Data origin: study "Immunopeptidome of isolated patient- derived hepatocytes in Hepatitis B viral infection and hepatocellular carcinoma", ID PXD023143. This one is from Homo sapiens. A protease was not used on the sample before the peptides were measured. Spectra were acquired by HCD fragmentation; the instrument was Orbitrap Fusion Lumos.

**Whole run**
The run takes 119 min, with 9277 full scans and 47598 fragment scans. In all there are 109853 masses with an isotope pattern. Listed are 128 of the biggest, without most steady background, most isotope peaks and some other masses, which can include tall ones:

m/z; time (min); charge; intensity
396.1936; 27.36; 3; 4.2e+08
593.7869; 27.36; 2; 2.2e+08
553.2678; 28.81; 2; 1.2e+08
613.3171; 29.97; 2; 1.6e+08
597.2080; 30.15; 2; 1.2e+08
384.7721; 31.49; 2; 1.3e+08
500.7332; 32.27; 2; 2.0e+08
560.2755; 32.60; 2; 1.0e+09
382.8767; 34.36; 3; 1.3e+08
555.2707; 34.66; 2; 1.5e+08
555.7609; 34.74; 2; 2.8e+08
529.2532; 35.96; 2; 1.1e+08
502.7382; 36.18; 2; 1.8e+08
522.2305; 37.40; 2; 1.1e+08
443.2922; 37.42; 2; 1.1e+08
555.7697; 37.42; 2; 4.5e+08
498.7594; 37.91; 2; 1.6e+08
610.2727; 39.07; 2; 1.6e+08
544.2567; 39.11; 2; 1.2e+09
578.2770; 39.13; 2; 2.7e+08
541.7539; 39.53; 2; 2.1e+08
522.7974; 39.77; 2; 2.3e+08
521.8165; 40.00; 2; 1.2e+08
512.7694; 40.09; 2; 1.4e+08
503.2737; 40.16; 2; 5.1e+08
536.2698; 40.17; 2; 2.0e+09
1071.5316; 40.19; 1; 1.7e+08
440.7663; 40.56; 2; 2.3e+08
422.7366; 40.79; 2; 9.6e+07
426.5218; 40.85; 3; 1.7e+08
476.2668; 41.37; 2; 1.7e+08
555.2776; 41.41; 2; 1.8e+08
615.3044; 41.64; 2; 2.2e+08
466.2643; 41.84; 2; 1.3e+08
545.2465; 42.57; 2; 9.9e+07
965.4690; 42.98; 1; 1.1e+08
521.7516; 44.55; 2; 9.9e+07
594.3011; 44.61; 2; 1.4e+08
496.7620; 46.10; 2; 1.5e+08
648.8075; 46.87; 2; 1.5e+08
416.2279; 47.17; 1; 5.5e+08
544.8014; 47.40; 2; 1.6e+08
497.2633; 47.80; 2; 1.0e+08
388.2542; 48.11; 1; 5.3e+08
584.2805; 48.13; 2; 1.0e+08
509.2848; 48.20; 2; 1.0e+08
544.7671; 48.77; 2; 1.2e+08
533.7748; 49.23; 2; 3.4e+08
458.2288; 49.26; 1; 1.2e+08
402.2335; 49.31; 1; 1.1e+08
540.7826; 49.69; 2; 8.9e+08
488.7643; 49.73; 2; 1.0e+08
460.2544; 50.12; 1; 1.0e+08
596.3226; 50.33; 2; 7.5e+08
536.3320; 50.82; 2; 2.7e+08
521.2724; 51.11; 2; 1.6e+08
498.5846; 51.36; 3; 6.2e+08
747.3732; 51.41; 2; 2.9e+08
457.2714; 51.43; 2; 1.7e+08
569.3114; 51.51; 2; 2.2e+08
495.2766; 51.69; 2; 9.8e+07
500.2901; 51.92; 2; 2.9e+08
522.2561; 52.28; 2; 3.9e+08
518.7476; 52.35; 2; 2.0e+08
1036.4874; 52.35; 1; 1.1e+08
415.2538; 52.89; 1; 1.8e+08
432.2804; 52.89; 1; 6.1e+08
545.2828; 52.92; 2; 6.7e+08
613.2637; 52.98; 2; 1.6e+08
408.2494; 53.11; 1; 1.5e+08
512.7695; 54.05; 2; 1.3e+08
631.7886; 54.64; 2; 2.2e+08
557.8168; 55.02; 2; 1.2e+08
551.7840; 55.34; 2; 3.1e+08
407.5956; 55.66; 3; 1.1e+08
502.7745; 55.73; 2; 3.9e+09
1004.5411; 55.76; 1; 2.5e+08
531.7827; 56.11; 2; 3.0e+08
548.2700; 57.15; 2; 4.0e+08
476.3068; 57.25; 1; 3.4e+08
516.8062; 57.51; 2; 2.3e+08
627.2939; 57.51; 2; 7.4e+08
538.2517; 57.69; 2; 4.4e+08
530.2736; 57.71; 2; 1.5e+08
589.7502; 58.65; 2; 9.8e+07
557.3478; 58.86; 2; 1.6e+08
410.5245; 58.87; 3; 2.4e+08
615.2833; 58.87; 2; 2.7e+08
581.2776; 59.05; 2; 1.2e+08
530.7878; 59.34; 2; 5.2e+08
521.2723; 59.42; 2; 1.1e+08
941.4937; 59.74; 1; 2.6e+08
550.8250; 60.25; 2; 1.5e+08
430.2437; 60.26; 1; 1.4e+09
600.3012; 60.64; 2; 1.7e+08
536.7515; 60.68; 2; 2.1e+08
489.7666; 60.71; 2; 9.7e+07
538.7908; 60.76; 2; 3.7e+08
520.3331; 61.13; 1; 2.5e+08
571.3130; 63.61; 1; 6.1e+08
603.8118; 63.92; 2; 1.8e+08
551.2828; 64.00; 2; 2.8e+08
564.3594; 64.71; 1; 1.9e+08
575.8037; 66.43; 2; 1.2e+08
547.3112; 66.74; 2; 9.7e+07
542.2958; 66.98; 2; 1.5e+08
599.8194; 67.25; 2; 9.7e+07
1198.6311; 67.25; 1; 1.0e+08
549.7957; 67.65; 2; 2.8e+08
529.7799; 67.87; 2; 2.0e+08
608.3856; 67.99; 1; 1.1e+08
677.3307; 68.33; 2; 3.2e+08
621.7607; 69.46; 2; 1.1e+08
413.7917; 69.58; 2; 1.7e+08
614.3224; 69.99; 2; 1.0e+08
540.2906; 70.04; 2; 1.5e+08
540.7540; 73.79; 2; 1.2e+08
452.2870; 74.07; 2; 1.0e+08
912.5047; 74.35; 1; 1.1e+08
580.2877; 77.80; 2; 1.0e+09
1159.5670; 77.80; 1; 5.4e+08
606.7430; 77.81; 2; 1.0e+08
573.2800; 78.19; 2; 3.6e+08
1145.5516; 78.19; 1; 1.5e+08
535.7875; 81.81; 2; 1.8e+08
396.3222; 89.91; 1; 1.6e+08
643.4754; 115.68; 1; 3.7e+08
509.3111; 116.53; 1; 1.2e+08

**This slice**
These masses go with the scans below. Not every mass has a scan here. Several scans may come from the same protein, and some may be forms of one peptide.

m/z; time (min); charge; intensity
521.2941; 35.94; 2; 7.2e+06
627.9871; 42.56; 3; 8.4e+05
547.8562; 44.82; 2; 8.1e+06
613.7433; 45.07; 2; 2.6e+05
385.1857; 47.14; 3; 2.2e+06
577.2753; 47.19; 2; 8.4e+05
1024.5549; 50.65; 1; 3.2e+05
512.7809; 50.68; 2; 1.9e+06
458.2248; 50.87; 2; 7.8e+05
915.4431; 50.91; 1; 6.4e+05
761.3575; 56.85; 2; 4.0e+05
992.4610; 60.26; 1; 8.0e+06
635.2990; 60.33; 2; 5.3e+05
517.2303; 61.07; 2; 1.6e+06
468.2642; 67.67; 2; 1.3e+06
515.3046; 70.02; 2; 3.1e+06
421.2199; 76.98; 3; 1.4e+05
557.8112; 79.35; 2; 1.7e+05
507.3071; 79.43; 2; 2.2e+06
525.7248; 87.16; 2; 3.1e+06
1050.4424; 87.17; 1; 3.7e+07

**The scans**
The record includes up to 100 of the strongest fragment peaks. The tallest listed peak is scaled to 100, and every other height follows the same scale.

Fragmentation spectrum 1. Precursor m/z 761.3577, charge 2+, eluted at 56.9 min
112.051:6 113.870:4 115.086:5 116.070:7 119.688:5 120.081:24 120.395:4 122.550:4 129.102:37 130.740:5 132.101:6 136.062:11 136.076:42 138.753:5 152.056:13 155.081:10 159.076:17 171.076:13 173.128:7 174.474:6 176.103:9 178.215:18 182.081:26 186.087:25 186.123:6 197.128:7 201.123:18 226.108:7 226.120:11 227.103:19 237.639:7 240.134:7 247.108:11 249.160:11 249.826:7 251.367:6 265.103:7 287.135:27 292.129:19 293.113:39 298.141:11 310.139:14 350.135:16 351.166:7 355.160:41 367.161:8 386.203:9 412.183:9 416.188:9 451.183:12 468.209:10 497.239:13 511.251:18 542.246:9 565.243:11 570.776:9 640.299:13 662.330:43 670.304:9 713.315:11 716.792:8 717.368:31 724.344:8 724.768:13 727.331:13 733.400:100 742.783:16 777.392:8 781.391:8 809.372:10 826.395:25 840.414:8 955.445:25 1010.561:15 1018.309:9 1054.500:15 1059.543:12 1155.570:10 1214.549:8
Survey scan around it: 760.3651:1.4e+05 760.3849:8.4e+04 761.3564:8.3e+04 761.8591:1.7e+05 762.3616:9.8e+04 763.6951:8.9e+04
Fragment assignments: 182.081 y1 +Y | 310.139 y2 +Q | 367.161 y3 +G | 468.209 y4 +T | 201.123 b2 +LS | 542.246 b5 +DPE | 670.304 b6 +Q | 727.331 b7 +G | 826.395 b8 +V | 955.445 b9 +E | 1054.500 b10 +V | 292.129 y2-H2O | 293.113 y2-NH3 | 350.135 y3-NH3 | 451.183 y4-NH3 | 298.141 b3-H2O | 809.372 b8-NH3 | 173.128 a2 | 287.135 TGQ internal | 355.160 PEQ internal | 386.203 VTGQ internal | 412.183 PEQG internal | 511.251 PEQGV internal | 136.076 imm Y
Match: LSDPEQGVEVTGQY - 99%

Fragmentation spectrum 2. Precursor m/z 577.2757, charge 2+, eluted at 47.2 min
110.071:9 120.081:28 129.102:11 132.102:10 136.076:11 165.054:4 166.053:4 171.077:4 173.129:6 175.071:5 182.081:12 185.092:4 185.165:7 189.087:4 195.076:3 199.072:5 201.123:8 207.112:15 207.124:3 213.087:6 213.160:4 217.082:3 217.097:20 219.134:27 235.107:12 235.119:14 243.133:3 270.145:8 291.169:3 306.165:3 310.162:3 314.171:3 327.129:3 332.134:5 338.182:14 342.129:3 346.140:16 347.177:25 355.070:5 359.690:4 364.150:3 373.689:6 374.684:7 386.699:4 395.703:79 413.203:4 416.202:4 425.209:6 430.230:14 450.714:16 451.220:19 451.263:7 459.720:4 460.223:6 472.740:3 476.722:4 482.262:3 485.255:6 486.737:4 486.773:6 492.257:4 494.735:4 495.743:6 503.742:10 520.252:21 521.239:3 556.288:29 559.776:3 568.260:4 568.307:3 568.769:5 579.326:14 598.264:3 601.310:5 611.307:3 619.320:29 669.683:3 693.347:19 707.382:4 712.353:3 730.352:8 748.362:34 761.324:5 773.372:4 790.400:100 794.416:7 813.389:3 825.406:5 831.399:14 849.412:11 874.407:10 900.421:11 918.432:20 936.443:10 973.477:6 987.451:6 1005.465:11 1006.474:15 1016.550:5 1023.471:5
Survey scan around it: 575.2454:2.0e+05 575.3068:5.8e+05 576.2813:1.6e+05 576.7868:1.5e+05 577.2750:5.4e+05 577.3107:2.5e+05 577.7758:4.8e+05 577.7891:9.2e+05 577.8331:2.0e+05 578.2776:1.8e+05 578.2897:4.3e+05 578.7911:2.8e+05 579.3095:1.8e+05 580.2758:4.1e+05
Fragment assignments: 182.081 y1 +Y | 485.255 y3 +RF | 556.288 y4 +A | 693.347 y5 +H | 347.177 y5++ | 790.400 y6 +P | 395.703 y6++ | 460.223 y7++ +E | 1006.474 y8 +S | 503.742 y8++ | 235.107 b2 +FS | 364.150 b3 +E | 598.264 b5 +PH | 825.406 b7 +AR | 413.203 b7++ | 486.737 b8++ +F | 773.372 y6-NH3 | 451.220 y7-H2O++ | 494.735 y8-H2O++ | 217.097 b2-H2O | 346.140 b3-H2O | 207.112 a2 | 189.087 SE-CO internal | 199.072 SE-H2O internal | 217.082 SE internal | 110.071 imm H | 120.081 imm F | 136.076 imm Y
Match: FSEPHARFY - 99%
Probable second peptide in the scan: HPDAVVETSSL, charge 2, m/z 577.79; its peaks: 132.102 y1 | 219.134 y2 | 235.119 b2 | 306.165 y3 | 520.252 b5 | 619.320 b6 | 748.362 b7 | 849.412 b8 | 936.443 b9 | 1023.471 b10

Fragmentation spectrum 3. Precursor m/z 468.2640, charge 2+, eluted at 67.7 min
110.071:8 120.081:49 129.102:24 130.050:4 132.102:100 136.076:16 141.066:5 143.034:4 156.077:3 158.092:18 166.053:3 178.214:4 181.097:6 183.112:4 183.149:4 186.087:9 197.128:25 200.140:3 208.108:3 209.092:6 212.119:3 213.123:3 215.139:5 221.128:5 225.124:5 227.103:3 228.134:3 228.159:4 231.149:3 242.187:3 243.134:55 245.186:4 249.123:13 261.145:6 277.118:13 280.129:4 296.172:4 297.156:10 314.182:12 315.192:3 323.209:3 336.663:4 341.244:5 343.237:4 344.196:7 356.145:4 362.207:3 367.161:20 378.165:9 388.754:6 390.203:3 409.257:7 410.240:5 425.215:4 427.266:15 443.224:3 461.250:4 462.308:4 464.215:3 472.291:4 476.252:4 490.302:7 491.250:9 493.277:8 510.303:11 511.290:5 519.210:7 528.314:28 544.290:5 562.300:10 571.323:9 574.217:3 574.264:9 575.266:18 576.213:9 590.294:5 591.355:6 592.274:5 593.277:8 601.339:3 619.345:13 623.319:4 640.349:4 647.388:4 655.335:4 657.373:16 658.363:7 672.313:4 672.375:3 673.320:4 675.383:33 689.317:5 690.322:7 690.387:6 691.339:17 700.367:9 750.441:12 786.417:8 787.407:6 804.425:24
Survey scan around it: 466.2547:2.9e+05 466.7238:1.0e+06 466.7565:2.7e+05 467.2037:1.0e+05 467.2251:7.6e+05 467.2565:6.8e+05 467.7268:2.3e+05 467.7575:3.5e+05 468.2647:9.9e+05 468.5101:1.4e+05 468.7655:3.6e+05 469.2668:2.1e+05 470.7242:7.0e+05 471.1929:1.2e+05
Fragment assignments: 132.102 y1 +L | 261.145 y2 +E | 750.441 y6 | 186.087 b2 +NA | 314.182 b3 +K | 427.266 b4 +I | 528.314 b5 +T | 675.383 b6 +F | 804.425 b7 +E | 243.134 y2-H2O | 390.203 y3-H2O | 491.250 y4-H2O | 296.172 b3-H2O | 297.156 b3-NH3 | 409.257 b4-H2O | 410.240 b4-NH3 | 510.303 b5-H2O | 511.290 b5-NH3 | 657.373 b6-H2O | 658.363 b6-NH3 | 786.417 b7-H2O | 158.092 a2 | 647.388 a6 | 197.128 IT-H2O internal | 200.140 AK internal | 215.139 IT internal | 221.128 TF-CO internal | 242.187 KI internal | 249.123 TF internal | 277.118 FE internal | 343.237 KIT internal | 344.196 ITF-H2O internal | 362.207 ITF internal | 378.165 TFE internal | 490.302 KITF internal | 120.081 imm F
Match: NAKITFEL - 99%

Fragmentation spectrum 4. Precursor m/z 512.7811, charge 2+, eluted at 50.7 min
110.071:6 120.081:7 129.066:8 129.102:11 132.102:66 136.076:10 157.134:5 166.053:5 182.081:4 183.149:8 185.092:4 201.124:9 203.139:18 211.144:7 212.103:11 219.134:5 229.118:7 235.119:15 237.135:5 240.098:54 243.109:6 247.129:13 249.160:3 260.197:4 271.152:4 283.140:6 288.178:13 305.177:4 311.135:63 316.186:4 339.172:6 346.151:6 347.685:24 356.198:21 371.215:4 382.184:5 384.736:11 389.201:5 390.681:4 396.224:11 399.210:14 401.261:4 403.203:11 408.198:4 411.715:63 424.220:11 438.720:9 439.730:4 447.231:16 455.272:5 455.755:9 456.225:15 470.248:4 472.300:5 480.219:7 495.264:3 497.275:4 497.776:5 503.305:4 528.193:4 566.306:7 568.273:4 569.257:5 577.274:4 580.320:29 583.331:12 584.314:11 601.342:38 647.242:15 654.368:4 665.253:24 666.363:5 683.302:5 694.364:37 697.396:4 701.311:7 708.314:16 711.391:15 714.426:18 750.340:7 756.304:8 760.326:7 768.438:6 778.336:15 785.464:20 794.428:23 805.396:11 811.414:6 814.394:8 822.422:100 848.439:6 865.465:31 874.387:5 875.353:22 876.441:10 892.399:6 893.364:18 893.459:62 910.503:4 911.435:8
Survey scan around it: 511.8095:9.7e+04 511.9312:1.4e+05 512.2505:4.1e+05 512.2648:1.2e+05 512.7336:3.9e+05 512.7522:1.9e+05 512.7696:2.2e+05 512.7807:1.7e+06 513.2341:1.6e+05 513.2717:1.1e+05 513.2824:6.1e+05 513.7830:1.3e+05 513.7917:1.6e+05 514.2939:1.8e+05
Fragment assignments: 132.102 y1 +L | 203.139 y2 +A | 601.342 y5 +RNQ | 714.426 y6 +L | 785.464 y7 +A | 240.098 b2 +(pyro)-QQ | 311.135 b3 +A | 424.220 b4 +L | 580.320 b5 +R | 694.364 b6 +N | 347.685 b6++ | 822.422 b7 +Q | 411.715 b7++ | 893.459 b8 +A | 447.231 b8++ | 584.314 y5-NH3 | 697.396 y6-NH3 | 768.438 y7-NH3 | 339.172 b6-NH3++ | 805.396 b7-NH3 | 403.203 b7-NH3++ | 876.441 b8-NH3 | 438.720 b8-NH3++ | 212.103 a2 | 283.140 a3 | 396.224 a4 | 794.428 a7 | 865.465 a8 | 243.109 NQ internal | 271.152 RN internal | 399.210 RNQ internal | 455.272 ALRN internal | 470.248 RNQA internal
Match: (pyro)-QQALRNQAL - 99%

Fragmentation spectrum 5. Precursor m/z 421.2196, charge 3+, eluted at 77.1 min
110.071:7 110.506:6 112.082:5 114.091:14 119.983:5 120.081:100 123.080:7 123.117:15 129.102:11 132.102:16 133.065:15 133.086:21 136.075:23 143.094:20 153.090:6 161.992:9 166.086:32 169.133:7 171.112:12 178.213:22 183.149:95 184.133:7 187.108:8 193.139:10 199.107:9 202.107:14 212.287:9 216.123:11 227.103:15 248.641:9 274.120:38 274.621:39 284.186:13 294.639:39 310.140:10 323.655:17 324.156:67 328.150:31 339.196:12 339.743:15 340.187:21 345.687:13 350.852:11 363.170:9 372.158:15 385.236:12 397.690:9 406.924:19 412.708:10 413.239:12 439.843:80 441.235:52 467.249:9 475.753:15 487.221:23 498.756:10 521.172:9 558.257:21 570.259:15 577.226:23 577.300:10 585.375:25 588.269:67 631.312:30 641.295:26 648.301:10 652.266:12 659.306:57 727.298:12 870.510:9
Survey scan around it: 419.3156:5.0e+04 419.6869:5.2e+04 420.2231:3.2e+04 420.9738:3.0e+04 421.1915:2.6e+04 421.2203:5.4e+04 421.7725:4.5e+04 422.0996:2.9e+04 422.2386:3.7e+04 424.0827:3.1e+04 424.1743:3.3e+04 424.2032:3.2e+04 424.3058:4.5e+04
Fragment assignments: no assignments
Match: no confident match

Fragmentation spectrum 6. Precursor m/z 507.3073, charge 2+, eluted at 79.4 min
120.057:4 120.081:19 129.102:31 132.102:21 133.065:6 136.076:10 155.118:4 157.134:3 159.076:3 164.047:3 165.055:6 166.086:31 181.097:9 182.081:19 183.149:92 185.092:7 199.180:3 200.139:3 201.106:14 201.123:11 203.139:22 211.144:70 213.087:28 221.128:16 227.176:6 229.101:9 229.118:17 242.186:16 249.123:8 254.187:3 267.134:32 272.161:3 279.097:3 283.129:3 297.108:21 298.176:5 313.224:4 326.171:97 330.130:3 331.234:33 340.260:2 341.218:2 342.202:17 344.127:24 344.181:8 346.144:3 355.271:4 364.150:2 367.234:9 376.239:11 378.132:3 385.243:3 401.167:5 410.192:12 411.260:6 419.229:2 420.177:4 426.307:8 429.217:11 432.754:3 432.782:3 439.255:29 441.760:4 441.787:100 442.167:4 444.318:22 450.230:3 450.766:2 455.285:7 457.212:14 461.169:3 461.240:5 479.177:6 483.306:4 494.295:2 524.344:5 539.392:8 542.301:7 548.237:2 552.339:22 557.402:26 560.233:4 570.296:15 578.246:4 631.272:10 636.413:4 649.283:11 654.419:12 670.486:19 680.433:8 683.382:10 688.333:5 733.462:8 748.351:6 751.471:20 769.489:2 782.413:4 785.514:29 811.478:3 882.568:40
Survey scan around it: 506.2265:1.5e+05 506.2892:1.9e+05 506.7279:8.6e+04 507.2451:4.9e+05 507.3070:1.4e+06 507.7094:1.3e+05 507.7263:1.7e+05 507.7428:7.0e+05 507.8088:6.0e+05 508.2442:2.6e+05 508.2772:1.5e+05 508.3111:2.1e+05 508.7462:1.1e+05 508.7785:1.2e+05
Fragment assignments: 132.102 y1 +L | 203.139 y2 +A | 331.234 y3 +K | 444.318 y4 +I | 557.402 y5 +I | 670.486 y6 +I | 785.514 y7 +D | 882.568 y8 +P | 441.787 y8++ | 229.101 b2 +MP | 344.127 b3 +D | 457.212 b4 +I | 570.296 b5 +I | 683.382 b6 +I | 811.478 b7 +K | 441.760 b8++ +A | 313.224 y3-H2O | 426.307 y4-H2O | 432.782 y8-H2O++ | 432.754 b8-H2O++ | 201.106 a2 | 429.217 a4 | 542.301 a5 | 326.171 PDI internal | 340.260 III internal | 342.202 DII internal | 355.271 IIK internal | 439.255 PDII internal | 455.285 DIII internal | 552.339 PDIII internal | 680.433 PDIIIK internal
Match: MPDIIIKAL - 99%

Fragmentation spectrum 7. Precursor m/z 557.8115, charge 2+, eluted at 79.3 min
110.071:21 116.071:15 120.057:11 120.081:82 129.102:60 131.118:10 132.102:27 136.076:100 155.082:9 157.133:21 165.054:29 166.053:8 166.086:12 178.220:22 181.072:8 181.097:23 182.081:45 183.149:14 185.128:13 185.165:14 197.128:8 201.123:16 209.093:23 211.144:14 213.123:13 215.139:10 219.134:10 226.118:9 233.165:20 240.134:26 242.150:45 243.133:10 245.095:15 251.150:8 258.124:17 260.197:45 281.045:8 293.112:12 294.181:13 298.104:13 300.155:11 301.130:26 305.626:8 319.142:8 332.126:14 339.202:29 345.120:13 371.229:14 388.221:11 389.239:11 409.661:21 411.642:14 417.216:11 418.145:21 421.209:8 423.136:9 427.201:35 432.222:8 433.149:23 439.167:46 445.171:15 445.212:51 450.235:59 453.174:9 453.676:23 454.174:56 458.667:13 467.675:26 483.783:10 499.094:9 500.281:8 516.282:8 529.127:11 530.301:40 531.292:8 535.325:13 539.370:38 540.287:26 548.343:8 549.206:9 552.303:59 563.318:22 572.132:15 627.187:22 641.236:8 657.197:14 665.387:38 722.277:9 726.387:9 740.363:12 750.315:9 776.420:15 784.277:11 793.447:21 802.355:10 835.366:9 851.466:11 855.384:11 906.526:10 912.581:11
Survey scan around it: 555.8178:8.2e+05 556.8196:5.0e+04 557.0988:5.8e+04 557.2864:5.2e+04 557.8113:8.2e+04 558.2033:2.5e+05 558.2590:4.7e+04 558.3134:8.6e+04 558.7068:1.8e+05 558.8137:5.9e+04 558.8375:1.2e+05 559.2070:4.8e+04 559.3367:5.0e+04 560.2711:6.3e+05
Fragment assignments: 132.102 y1 +I | 260.197 y2 +K | 389.239 y3 +E | 552.303 y4 +Y | 665.387 y5 +I | 793.447 y6 +Q | 906.526 y7 +I | 209.093 b2 +(pyro)-QP | 450.235 b4 +IQ | 563.318 b5 +I | 726.387 b6 +Y | 371.229 y3-H2O | 776.420 y6-NH3 | 388.221 y6-H2O++ | 432.222 b4-H2O | 181.097 a2 | 294.181 a3 | 535.325 a5 | 339.202 PIQ internal | 421.209 YEK internal | 136.076 imm Y
Match: (pyro)-QPIQIYEKI - 99%

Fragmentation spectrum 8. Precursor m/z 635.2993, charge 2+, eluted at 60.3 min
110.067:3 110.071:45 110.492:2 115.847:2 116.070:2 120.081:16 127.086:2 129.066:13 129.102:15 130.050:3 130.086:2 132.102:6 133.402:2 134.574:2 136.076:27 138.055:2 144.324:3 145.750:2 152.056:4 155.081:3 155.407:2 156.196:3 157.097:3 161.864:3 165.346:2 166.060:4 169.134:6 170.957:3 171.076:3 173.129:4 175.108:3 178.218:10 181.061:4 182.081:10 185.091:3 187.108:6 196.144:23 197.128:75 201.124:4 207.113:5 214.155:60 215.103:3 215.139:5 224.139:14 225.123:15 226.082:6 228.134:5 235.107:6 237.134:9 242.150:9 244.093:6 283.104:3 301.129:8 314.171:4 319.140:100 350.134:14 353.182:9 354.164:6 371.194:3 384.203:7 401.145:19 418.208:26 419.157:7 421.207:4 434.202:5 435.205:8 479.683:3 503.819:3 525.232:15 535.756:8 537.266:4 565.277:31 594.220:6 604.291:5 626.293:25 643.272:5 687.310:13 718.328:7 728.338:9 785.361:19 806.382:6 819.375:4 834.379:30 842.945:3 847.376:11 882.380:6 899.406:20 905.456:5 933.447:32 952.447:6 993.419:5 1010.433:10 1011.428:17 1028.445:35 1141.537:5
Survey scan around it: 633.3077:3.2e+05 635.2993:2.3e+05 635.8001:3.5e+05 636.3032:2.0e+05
Fragment assignments: 182.081 y1 +Y | 319.140 y2 +H | 418.208 y3 +V | 565.277 y4 +F | 728.338 y5 +Y | 785.361 y6 +G | 899.406 y7 +N | 1028.445 y8 +E | 1141.537 y9 +I | 242.150 b2 +QI | 371.194 b3 +E | 301.129 y2-H2O | 882.380 y7-NH3 | 1010.433 y8-H2O | 1011.428 y8-NH3 | 224.139 b2-H2O | 225.123 b2-NH3 | 353.182 b3-H2O | 354.164 b3-NH3 | 525.232 b5-NH3 | 687.310 b6-H2O | 834.379 b7-H2O | 933.447 b8-H2O | 535.756 b9-H2O++ | 214.155 a2 | 626.293 prec-H2O++ | 226.082 EN-H2O internal | 237.134 VH internal | 244.093 EN internal | 384.203 FVH internal | 110.071 imm H | 120.081 imm F | 136.076 imm Y
Match: QIENGYFVHY - 99%

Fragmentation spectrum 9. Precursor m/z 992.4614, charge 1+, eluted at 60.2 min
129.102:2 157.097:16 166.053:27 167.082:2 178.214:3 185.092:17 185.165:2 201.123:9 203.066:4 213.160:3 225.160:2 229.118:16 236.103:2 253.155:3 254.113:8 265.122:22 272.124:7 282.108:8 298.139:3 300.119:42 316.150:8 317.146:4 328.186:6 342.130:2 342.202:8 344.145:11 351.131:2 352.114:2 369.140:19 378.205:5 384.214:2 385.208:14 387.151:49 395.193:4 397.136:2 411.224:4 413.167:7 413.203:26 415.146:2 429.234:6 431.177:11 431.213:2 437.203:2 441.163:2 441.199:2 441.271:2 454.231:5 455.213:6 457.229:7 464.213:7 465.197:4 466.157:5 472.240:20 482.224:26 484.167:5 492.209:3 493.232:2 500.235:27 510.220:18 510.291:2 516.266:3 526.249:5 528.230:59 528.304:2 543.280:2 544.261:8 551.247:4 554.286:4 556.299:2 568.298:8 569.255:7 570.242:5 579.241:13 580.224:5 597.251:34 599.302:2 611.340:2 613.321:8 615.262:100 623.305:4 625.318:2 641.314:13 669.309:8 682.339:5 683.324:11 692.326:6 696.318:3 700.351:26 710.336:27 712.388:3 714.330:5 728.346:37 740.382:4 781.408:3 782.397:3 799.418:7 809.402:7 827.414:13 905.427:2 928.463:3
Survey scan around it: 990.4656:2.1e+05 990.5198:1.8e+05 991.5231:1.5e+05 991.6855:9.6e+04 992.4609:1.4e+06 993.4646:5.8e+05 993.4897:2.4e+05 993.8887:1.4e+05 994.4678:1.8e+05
Fragment assignments: 166.053 y1 +M(ox) | 265.122 y2 +V | 378.205 y3 +L | 493.232 y4 +D | 905.427 y8 | 185.092 b2 +SP | 272.124 b3 +S | 387.151 b4 +D | 500.235 b5 +L | 615.262 b6 +D | 728.346 b7 +L | 827.414 b8 +V | 201.123 y2-CH4SO | 429.234 y4-CH4SO | 369.140 b4-H2O | 482.224 b5-H2O | 597.251 b6-H2O | 710.336 b7-H2O | 809.402 b8-H2O | 157.097 a2 | 472.240 a5 | 700.351 a7 | 799.418 a8 | 928.463 prec-CH4SO | 185.165 LV-CO internal | 203.066 SD internal | 213.160 LV internal | 229.118 DL internal | 282.108 PSD-H2O internal | 298.139 SDL-H2O internal | 300.119 PSD internal | 316.150 SDL internal | 328.186 DLV internal | 342.202 LDL internal | 344.145 DLD internal | 413.203 PSDL internal | 431.177 SDLD internal | 441.271 LDLV internal | 457.229 DLDL internal | 528.230 PSDLD internal | 641.314 PSDLDL internal
Match: SPSDLDLVM(ox) - 99%

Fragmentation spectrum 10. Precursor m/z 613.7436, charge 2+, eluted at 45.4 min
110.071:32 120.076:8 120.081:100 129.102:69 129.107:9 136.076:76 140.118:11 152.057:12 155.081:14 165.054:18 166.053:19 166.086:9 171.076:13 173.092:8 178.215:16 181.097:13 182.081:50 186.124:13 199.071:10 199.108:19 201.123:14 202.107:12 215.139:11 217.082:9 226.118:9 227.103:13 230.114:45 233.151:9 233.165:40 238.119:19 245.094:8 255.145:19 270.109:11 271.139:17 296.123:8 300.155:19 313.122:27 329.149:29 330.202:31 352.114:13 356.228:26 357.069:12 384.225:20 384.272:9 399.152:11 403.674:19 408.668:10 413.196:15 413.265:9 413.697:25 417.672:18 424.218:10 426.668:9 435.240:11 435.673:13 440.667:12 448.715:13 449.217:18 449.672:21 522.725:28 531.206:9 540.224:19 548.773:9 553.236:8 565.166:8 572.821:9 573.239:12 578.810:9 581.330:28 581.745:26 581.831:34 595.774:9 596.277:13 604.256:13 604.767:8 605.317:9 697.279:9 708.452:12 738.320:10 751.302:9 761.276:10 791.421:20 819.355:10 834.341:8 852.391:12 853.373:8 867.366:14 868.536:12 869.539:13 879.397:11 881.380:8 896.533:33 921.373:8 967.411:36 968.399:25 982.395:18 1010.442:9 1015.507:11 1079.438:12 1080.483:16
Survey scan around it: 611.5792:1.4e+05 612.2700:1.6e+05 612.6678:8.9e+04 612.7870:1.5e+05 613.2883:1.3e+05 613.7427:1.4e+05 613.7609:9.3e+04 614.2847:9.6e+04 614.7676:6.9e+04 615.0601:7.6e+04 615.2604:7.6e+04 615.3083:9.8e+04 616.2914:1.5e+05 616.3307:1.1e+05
Fragment assignments: 166.086 y1 +F | 329.149 y2 +Y | 553.236 y4 +SH | 738.320 y6 +AN | 867.366 y7 +E | 982.395 y8 +D | 1079.438 y9 +P | 540.224 y9++ | 245.094 b2 +M(ox)P | 761.276 b7 | 449.672 b8++ +H | 531.206 b9++ +Y | 181.097 b2-CH4SO | 296.123 b3-CH4SO | 697.279 b7-CH4SO | 834.341 b8-CH4SO | 440.667 b8-H2O++ | 581.745 prec-CH4SO++ | 110.071 imm H | 120.081 imm F | 136.076 imm Y
Match: M(ox)PDEANSHYF - 99%

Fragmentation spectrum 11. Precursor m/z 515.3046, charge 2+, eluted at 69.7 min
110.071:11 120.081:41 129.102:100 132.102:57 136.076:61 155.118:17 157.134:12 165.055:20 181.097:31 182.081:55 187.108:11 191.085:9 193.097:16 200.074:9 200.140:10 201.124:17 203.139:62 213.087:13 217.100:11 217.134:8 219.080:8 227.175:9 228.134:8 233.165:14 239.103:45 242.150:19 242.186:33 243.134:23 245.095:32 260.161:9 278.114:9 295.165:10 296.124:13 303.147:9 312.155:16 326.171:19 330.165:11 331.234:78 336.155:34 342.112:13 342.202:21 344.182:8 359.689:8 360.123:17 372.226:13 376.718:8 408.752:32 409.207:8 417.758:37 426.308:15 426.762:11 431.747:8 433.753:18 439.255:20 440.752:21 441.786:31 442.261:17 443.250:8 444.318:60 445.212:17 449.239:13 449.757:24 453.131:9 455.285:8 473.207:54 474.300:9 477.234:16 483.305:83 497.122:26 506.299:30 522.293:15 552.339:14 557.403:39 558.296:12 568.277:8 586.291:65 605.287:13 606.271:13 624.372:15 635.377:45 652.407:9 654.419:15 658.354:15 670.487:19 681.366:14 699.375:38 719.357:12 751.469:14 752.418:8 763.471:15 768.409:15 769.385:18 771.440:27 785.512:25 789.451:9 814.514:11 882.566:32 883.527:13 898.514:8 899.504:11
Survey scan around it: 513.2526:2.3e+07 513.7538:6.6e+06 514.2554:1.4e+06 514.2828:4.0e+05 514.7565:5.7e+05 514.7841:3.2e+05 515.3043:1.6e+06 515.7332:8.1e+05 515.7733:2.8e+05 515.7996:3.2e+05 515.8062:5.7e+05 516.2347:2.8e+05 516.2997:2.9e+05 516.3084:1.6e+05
Against scan 6, this peptide measures about 15.99 Da heavier. The peaks in common include scan 6's y2, y3, y4, y5, y6, y7, y8 and y8++. Shifted by that mass: scan 6's b2 to 245.095, b3 to 360.123, b4 to 473.207, b5 to 586.291, b6 to 699.375.
Fragment assignments: 132.102 y1 +L | 203.139 y2 +A | 331.234 y3 +K | 444.318 y4 +I | 557.403 y5 +I | 670.487 y6 +I | 785.512 y7 +D | 882.566 y8 +P | 441.786 y8++ | 245.095 b2 +M(ox)P | 360.123 b3 +D | 473.207 b4 +I | 586.291 b5 +I | 699.375 b6 +I | 898.514 b8 +KA | 449.757 b8++ | 426.308 y4-H2O | 181.097 b2-CH4SO | 296.124 b3-CH4SO | 342.112 b3-H2O | 409.207 b4-CH4SO | 522.293 b5-CH4SO | 568.277 b5-H2O | 635.377 b6-CH4SO | 681.366 b6-H2O | 763.471 b7-CH4SO | 440.752 b8-H2O++ | 217.100 a2 | 445.212 a4 | 558.296 a5 | 483.305 prec-CH4SO++ | 506.299 prec-H2O++ | 326.171 PDI internal | 342.202 DII internal | 439.255 PDII internal | 455.285 DIII internal | 552.339 PDIII internal
Match: M(ox)PDIIIKAL - 99%

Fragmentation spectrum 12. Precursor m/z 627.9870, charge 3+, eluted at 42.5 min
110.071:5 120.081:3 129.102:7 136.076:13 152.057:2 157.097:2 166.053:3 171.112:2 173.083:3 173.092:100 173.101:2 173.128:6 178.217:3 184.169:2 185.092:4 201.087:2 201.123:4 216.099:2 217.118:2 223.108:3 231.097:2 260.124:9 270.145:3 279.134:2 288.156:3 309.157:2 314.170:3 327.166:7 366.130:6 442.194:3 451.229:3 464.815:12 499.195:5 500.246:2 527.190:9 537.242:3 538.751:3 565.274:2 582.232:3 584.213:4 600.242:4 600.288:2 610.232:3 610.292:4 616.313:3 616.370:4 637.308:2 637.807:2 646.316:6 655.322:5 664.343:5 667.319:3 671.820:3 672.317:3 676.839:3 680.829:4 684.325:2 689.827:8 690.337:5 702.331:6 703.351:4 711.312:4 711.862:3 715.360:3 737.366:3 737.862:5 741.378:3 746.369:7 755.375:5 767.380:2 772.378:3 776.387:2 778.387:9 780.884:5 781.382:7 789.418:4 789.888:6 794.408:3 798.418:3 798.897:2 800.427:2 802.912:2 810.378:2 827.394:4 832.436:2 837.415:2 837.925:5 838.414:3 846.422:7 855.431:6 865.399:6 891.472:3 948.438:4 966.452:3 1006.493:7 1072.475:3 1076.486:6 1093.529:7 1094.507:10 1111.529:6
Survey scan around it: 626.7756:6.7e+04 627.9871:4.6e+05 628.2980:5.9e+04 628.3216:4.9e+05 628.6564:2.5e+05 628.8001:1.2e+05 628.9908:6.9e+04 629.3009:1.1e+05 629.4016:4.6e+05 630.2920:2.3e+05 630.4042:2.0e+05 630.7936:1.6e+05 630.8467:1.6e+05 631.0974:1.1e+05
Fragment assignments: 173.092 y2 +PG | 260.124 y3 +S | 201.087 b2 +EA | 314.170 b3 +L | 451.229 b4 +H | 565.274 b5 +N | 702.331 b6 +H | 865.399 b7 +Y | 966.452 b8 +T | 1094.507 b9 +Q | 655.322 b11++ +KS | 711.862 b12++ +L | 755.375 b13++ +S | 855.431 b15++ +LS | 776.387 y14-NH3++ | 832.436 y15-H2O++ | 684.325 b6-H2O | 948.438 b8-H2O | 1076.486 b9-H2O | 538.751 b9-H2O++ | 646.316 b11-H2O++ | 703.351 b12-NH3++ | 746.369 b13-H2O++ | 802.912 b14-H2O++ | 846.422 b15-H2O++ | 157.097 SP-CO internal | 173.128 SL-CO internal | 185.092 SP internal | 201.123 SL internal | 270.145 SLS-H2O internal | 288.156 SLS internal | 110.071 imm H | 136.076 imm Y
Match: EALHNHYTQKSLSLSPG - 99%

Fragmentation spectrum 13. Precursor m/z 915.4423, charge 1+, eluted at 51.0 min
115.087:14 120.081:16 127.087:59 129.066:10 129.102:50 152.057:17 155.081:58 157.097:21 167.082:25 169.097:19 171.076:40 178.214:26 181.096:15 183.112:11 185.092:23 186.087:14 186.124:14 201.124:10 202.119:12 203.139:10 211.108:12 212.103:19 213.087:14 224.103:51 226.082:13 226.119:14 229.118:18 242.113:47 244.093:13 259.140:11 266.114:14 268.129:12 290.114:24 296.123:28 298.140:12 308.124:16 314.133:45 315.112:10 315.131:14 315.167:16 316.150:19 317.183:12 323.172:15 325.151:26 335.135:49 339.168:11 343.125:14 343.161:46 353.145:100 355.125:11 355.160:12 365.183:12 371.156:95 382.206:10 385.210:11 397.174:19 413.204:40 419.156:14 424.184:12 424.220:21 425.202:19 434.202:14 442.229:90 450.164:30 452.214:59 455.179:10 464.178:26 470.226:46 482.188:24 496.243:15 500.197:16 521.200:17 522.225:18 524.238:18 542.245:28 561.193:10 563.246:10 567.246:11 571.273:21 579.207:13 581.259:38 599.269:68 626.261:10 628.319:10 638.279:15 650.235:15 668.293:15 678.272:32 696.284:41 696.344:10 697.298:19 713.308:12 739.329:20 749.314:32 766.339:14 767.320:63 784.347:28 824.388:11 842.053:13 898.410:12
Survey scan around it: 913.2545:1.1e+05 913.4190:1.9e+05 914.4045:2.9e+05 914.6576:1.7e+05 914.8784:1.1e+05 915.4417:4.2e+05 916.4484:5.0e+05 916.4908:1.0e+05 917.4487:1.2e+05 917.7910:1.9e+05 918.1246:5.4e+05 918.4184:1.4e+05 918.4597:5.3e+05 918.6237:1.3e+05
Fragment assignments: 203.139 y2 +AL | 317.183 y3 +N | 155.081 b2 +GP | 242.113 b3 +S | 371.156 b4 +E | 470.226 b5 +V | 599.269 b6 +E | 713.308 b7 +N | 784.347 b8 +A | 353.145 b4-H2O | 452.214 b5-H2O | 581.259 b6-H2O | 696.284 b7-NH3 | 766.339 b8-H2O | 767.320 b8-NH3 | 127.087 a2 | 343.161 a4 | 442.229 a5 | 571.273 a6 | 898.410 prec-NH3 | 296.123 PSE-H2O internal | 298.140 SEV-H2O internal | 314.133 PSE internal | 315.131 ENA internal | 316.150 SEV internal | 413.204 PSEV internal | 542.245 PSEVE internal
Match: GPSEVENAL - 99%

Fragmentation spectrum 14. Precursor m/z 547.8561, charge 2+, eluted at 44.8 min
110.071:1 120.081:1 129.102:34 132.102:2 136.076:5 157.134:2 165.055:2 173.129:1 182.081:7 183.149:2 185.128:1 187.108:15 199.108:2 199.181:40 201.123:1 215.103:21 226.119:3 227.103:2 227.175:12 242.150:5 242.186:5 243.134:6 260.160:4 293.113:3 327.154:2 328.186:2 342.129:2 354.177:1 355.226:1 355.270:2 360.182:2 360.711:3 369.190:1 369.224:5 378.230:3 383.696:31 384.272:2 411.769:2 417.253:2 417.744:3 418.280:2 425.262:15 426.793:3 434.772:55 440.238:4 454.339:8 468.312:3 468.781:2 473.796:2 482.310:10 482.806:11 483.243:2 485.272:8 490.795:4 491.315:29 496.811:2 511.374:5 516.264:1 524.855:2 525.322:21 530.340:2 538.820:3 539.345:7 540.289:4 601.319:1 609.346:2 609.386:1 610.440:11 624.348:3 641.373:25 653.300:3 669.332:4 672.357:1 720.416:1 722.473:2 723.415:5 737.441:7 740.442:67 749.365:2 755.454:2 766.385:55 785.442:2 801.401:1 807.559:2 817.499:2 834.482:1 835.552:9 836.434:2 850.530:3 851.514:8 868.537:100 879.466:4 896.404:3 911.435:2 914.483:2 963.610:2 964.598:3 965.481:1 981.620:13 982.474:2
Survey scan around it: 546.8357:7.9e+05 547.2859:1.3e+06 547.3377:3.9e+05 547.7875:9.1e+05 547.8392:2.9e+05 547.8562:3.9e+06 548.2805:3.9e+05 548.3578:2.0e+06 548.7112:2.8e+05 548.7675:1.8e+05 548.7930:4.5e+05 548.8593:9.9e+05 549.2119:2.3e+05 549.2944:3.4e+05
Fragment assignments: 132.102 y1 +L | 260.160 y2 +Q | 485.272 y4 +PQ | 641.373 y5 +R | 740.442 y6 +V | 868.537 y7 +K | 434.772 y7++ | 981.620 y8 +L | 491.315 y8++ | 227.175 b2 +LL | 355.270 b3 +K | 454.339 b4 +V | 610.440 b5 +R | 835.552 b7 +PQ | 418.280 b7++ | 963.610 b8 +Q | 482.310 b8++ | 242.150 y2-H2O | 243.134 y2-NH3 | 624.348 y5-NH3 | 723.415 y6-NH3 | 851.514 y7-NH3 | 964.598 y8-NH3 | 482.806 y8-NH3++ | 473.796 b8-NH3++ | 199.181 a2 | 807.559 a7 | 539.345 prec-NH3++ | 226.119 PQ internal | 242.186 LK internal | 354.177 PQQ internal | 384.272 KVR internal
Match: LLKVRPQQL - 99%
Probable second peptide in the scan: IAEKETLEY, charge 2, m/z 548.28; its peaks: 182.081 y1 | 185.128 b2 | 672.357 b6 | 785.442 b7 | 911.435 y7 | 914.483 b8 | 982.474 y8

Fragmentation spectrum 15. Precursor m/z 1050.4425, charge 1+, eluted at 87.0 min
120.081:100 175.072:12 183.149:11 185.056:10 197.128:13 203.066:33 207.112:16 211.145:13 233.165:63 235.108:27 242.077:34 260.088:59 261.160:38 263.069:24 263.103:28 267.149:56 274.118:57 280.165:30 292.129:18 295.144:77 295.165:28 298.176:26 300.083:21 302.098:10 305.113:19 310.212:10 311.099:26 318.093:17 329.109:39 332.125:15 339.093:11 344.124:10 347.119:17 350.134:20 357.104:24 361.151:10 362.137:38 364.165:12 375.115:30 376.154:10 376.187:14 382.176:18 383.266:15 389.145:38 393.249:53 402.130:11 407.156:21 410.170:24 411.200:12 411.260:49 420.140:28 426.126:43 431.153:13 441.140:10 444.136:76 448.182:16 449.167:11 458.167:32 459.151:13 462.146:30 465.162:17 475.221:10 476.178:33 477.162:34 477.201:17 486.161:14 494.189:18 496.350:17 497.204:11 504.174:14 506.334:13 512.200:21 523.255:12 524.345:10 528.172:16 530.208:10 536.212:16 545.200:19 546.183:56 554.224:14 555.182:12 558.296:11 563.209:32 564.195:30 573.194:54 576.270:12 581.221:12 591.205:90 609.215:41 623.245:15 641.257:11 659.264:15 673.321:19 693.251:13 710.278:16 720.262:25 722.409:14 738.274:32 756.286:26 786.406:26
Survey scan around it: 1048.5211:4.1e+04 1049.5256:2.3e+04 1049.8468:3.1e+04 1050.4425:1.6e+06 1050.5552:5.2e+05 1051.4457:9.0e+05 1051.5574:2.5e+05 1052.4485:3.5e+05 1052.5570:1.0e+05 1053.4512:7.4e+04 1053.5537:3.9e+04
Fragment assignments: 295.165 y2 +LY | 203.066 b2 +DS | 318.093 b3 +D | 375.115 b4 +G | 462.146 b5 +S | 609.215 b6 +F | 756.286 b7 +F | 357.104 b4-H2O | 444.136 b5-H2O | 591.205 b6-H2O | 738.274 b7-H2O | 175.072 a2 | 347.119 a4 | 581.221 a6 | 242.077 SDG-H2O internal | 260.088 SDG internal | 274.118 GSF-H2O internal | 292.129 GSF internal | 364.165 SFF-H2O internal | 382.176 SFF internal | 407.156 DGSF internal | 120.081 imm F
Match: DSDGSFFLY - 99%

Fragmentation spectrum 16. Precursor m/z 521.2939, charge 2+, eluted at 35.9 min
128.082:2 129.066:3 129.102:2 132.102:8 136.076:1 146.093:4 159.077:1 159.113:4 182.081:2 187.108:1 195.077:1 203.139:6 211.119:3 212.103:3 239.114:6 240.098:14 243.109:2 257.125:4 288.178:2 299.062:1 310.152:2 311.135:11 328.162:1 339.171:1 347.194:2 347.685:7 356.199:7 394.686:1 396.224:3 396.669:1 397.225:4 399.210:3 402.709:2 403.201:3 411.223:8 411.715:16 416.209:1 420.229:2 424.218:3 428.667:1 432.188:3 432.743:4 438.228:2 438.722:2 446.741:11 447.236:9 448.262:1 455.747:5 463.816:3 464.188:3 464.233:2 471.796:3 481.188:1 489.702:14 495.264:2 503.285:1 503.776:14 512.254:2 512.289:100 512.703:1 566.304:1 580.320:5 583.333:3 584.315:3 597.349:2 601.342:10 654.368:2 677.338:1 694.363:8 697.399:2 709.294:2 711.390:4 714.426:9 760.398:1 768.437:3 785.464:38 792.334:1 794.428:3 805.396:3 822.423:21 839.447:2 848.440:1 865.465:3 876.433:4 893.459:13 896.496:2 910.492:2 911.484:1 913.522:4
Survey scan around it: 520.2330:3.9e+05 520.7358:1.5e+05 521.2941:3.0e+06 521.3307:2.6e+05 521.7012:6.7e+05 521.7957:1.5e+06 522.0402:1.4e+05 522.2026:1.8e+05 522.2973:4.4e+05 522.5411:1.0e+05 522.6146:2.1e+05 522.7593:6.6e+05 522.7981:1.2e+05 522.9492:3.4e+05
Relative to scan 4, this peptide measures about 17.03 Da heavier. Recurring here: scan 4's y1, y2, y5, y6 and y7. Moved by the same mass, divided by the ion's charge: scan 4's b2 to 257.125, b3 to 328.162, b5 to 597.349, b6 to 711.390, b6++ to 356.199.
Fragment assignments: 132.102 y1 +L | 203.139 y2 +A | 601.342 y5 +RNQ | 714.426 y6 +L | 785.464 y7 +A | 913.522 y8 +Q | 257.125 b2 +QQ | 328.162 b3 +A | 597.349 b5 +LR | 711.390 b6 +N | 356.199 b6++ | 839.447 b7 +Q | 420.229 b7++ | 910.492 b8 +A | 455.747 b8++ | 584.315 y5-NH3 | 697.399 y6-NH3 | 768.437 y7-NH3 | 896.496 y8-NH3 | 239.114 b2-H2O | 240.098 b2-NH3 | 310.152 b3-H2O | 311.135 b3-NH3 | 424.218 b4-NH3 | 580.320 b5-NH3 | 694.363 b6-NH3 | 347.194 b6-H2O++ | 347.685 b6-NH3++ | 822.423 b7-NH3 | 411.223 b7-H2O++ | 411.715 b7-NH3++ | 893.459 b8-NH3 | 446.741 b8-H2O++ | 447.236 b8-NH3++ | 512.289 prec-H2O++ | 243.109 NQ internal | 399.210 RNQ internal
Match: QQALRNQAL - 99%

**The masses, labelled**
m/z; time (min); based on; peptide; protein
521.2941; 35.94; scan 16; QQALRNQAL; ITIH4
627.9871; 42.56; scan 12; EALHNHYTQKSLSLSPG; Immunoglobulin gamma-1 heavy chain (P0DOX5)
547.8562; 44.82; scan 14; LLKVRPQQL; ITIH4
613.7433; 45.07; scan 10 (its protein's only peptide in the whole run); M(ox)PDEANSHYF; MAN2A2 (rests on one peptide)
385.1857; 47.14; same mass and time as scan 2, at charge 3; FSEPHARFY; PRKACA (or a close relative)
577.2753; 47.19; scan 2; FSEPHARFY; PRKACA (or a close relative)
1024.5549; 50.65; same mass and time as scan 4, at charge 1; (pyro)-QQALRNQAL; ITIH4
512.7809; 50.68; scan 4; (pyro)-QQALRNQAL; ITIH4
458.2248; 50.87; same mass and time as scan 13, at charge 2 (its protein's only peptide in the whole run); GPSEVENAL; ACSM2A (or a close relative) (rests on one peptide)
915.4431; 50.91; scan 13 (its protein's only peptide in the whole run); GPSEVENAL; ACSM2A (or a close relative) (rests on one peptide)
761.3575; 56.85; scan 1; LSDPEQGVEVTGQY; ITIH4
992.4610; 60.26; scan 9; SPSDLDLVM(ox); CRYL1
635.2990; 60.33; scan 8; QIENGYFVHY; ITIH4
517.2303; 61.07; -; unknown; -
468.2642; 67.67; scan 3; NAKITFEL; ITIH4
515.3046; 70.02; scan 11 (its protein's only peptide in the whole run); M(ox)PDIIIKAL; TSC2 (rests on one peptide)
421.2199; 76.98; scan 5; unknown; -
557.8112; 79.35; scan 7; (pyro)-QPIQIYEKI; PRKACA (or a close relative)
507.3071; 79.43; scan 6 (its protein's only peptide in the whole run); MPDIIIKAL; TSC2 (rests on one peptide)
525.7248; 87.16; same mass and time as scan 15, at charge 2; DSDGSFFLY; Immunoglobulin gamma-1 heavy chain (P0DOX5) (or a close relative)
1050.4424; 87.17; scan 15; DSDGSFFLY; Immunoglobulin gamma-1 heavy chain (P0DOX5) (or a close relative)

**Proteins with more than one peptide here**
- Scans 1, 3, 4, 8, 14 and 16: 5 peptides of Inter-alpha-trypsin inhibitor heavy chain H4 (ITIH4, Q14624). These scans cover residues 137-144, 160-168, 253-262, 568-576 and 760-773 of its 930 residues.
- Scans 2 and 7: 2 peptides of cAMP-dependent protein kinase catalytic subunit alpha (PRKACA, P17612). These scans cover residues 139-147 and 243-251 of its 351 residues. Each could also come from a close relative.
- Scans 12 and 15: 2 peptides of Immunoglobulin gamma-1 heavy chain (P0DOX5). These scans cover residues 401-409 and 432-448 of its 449 residues. 1 of the peptides could also come from a close relative.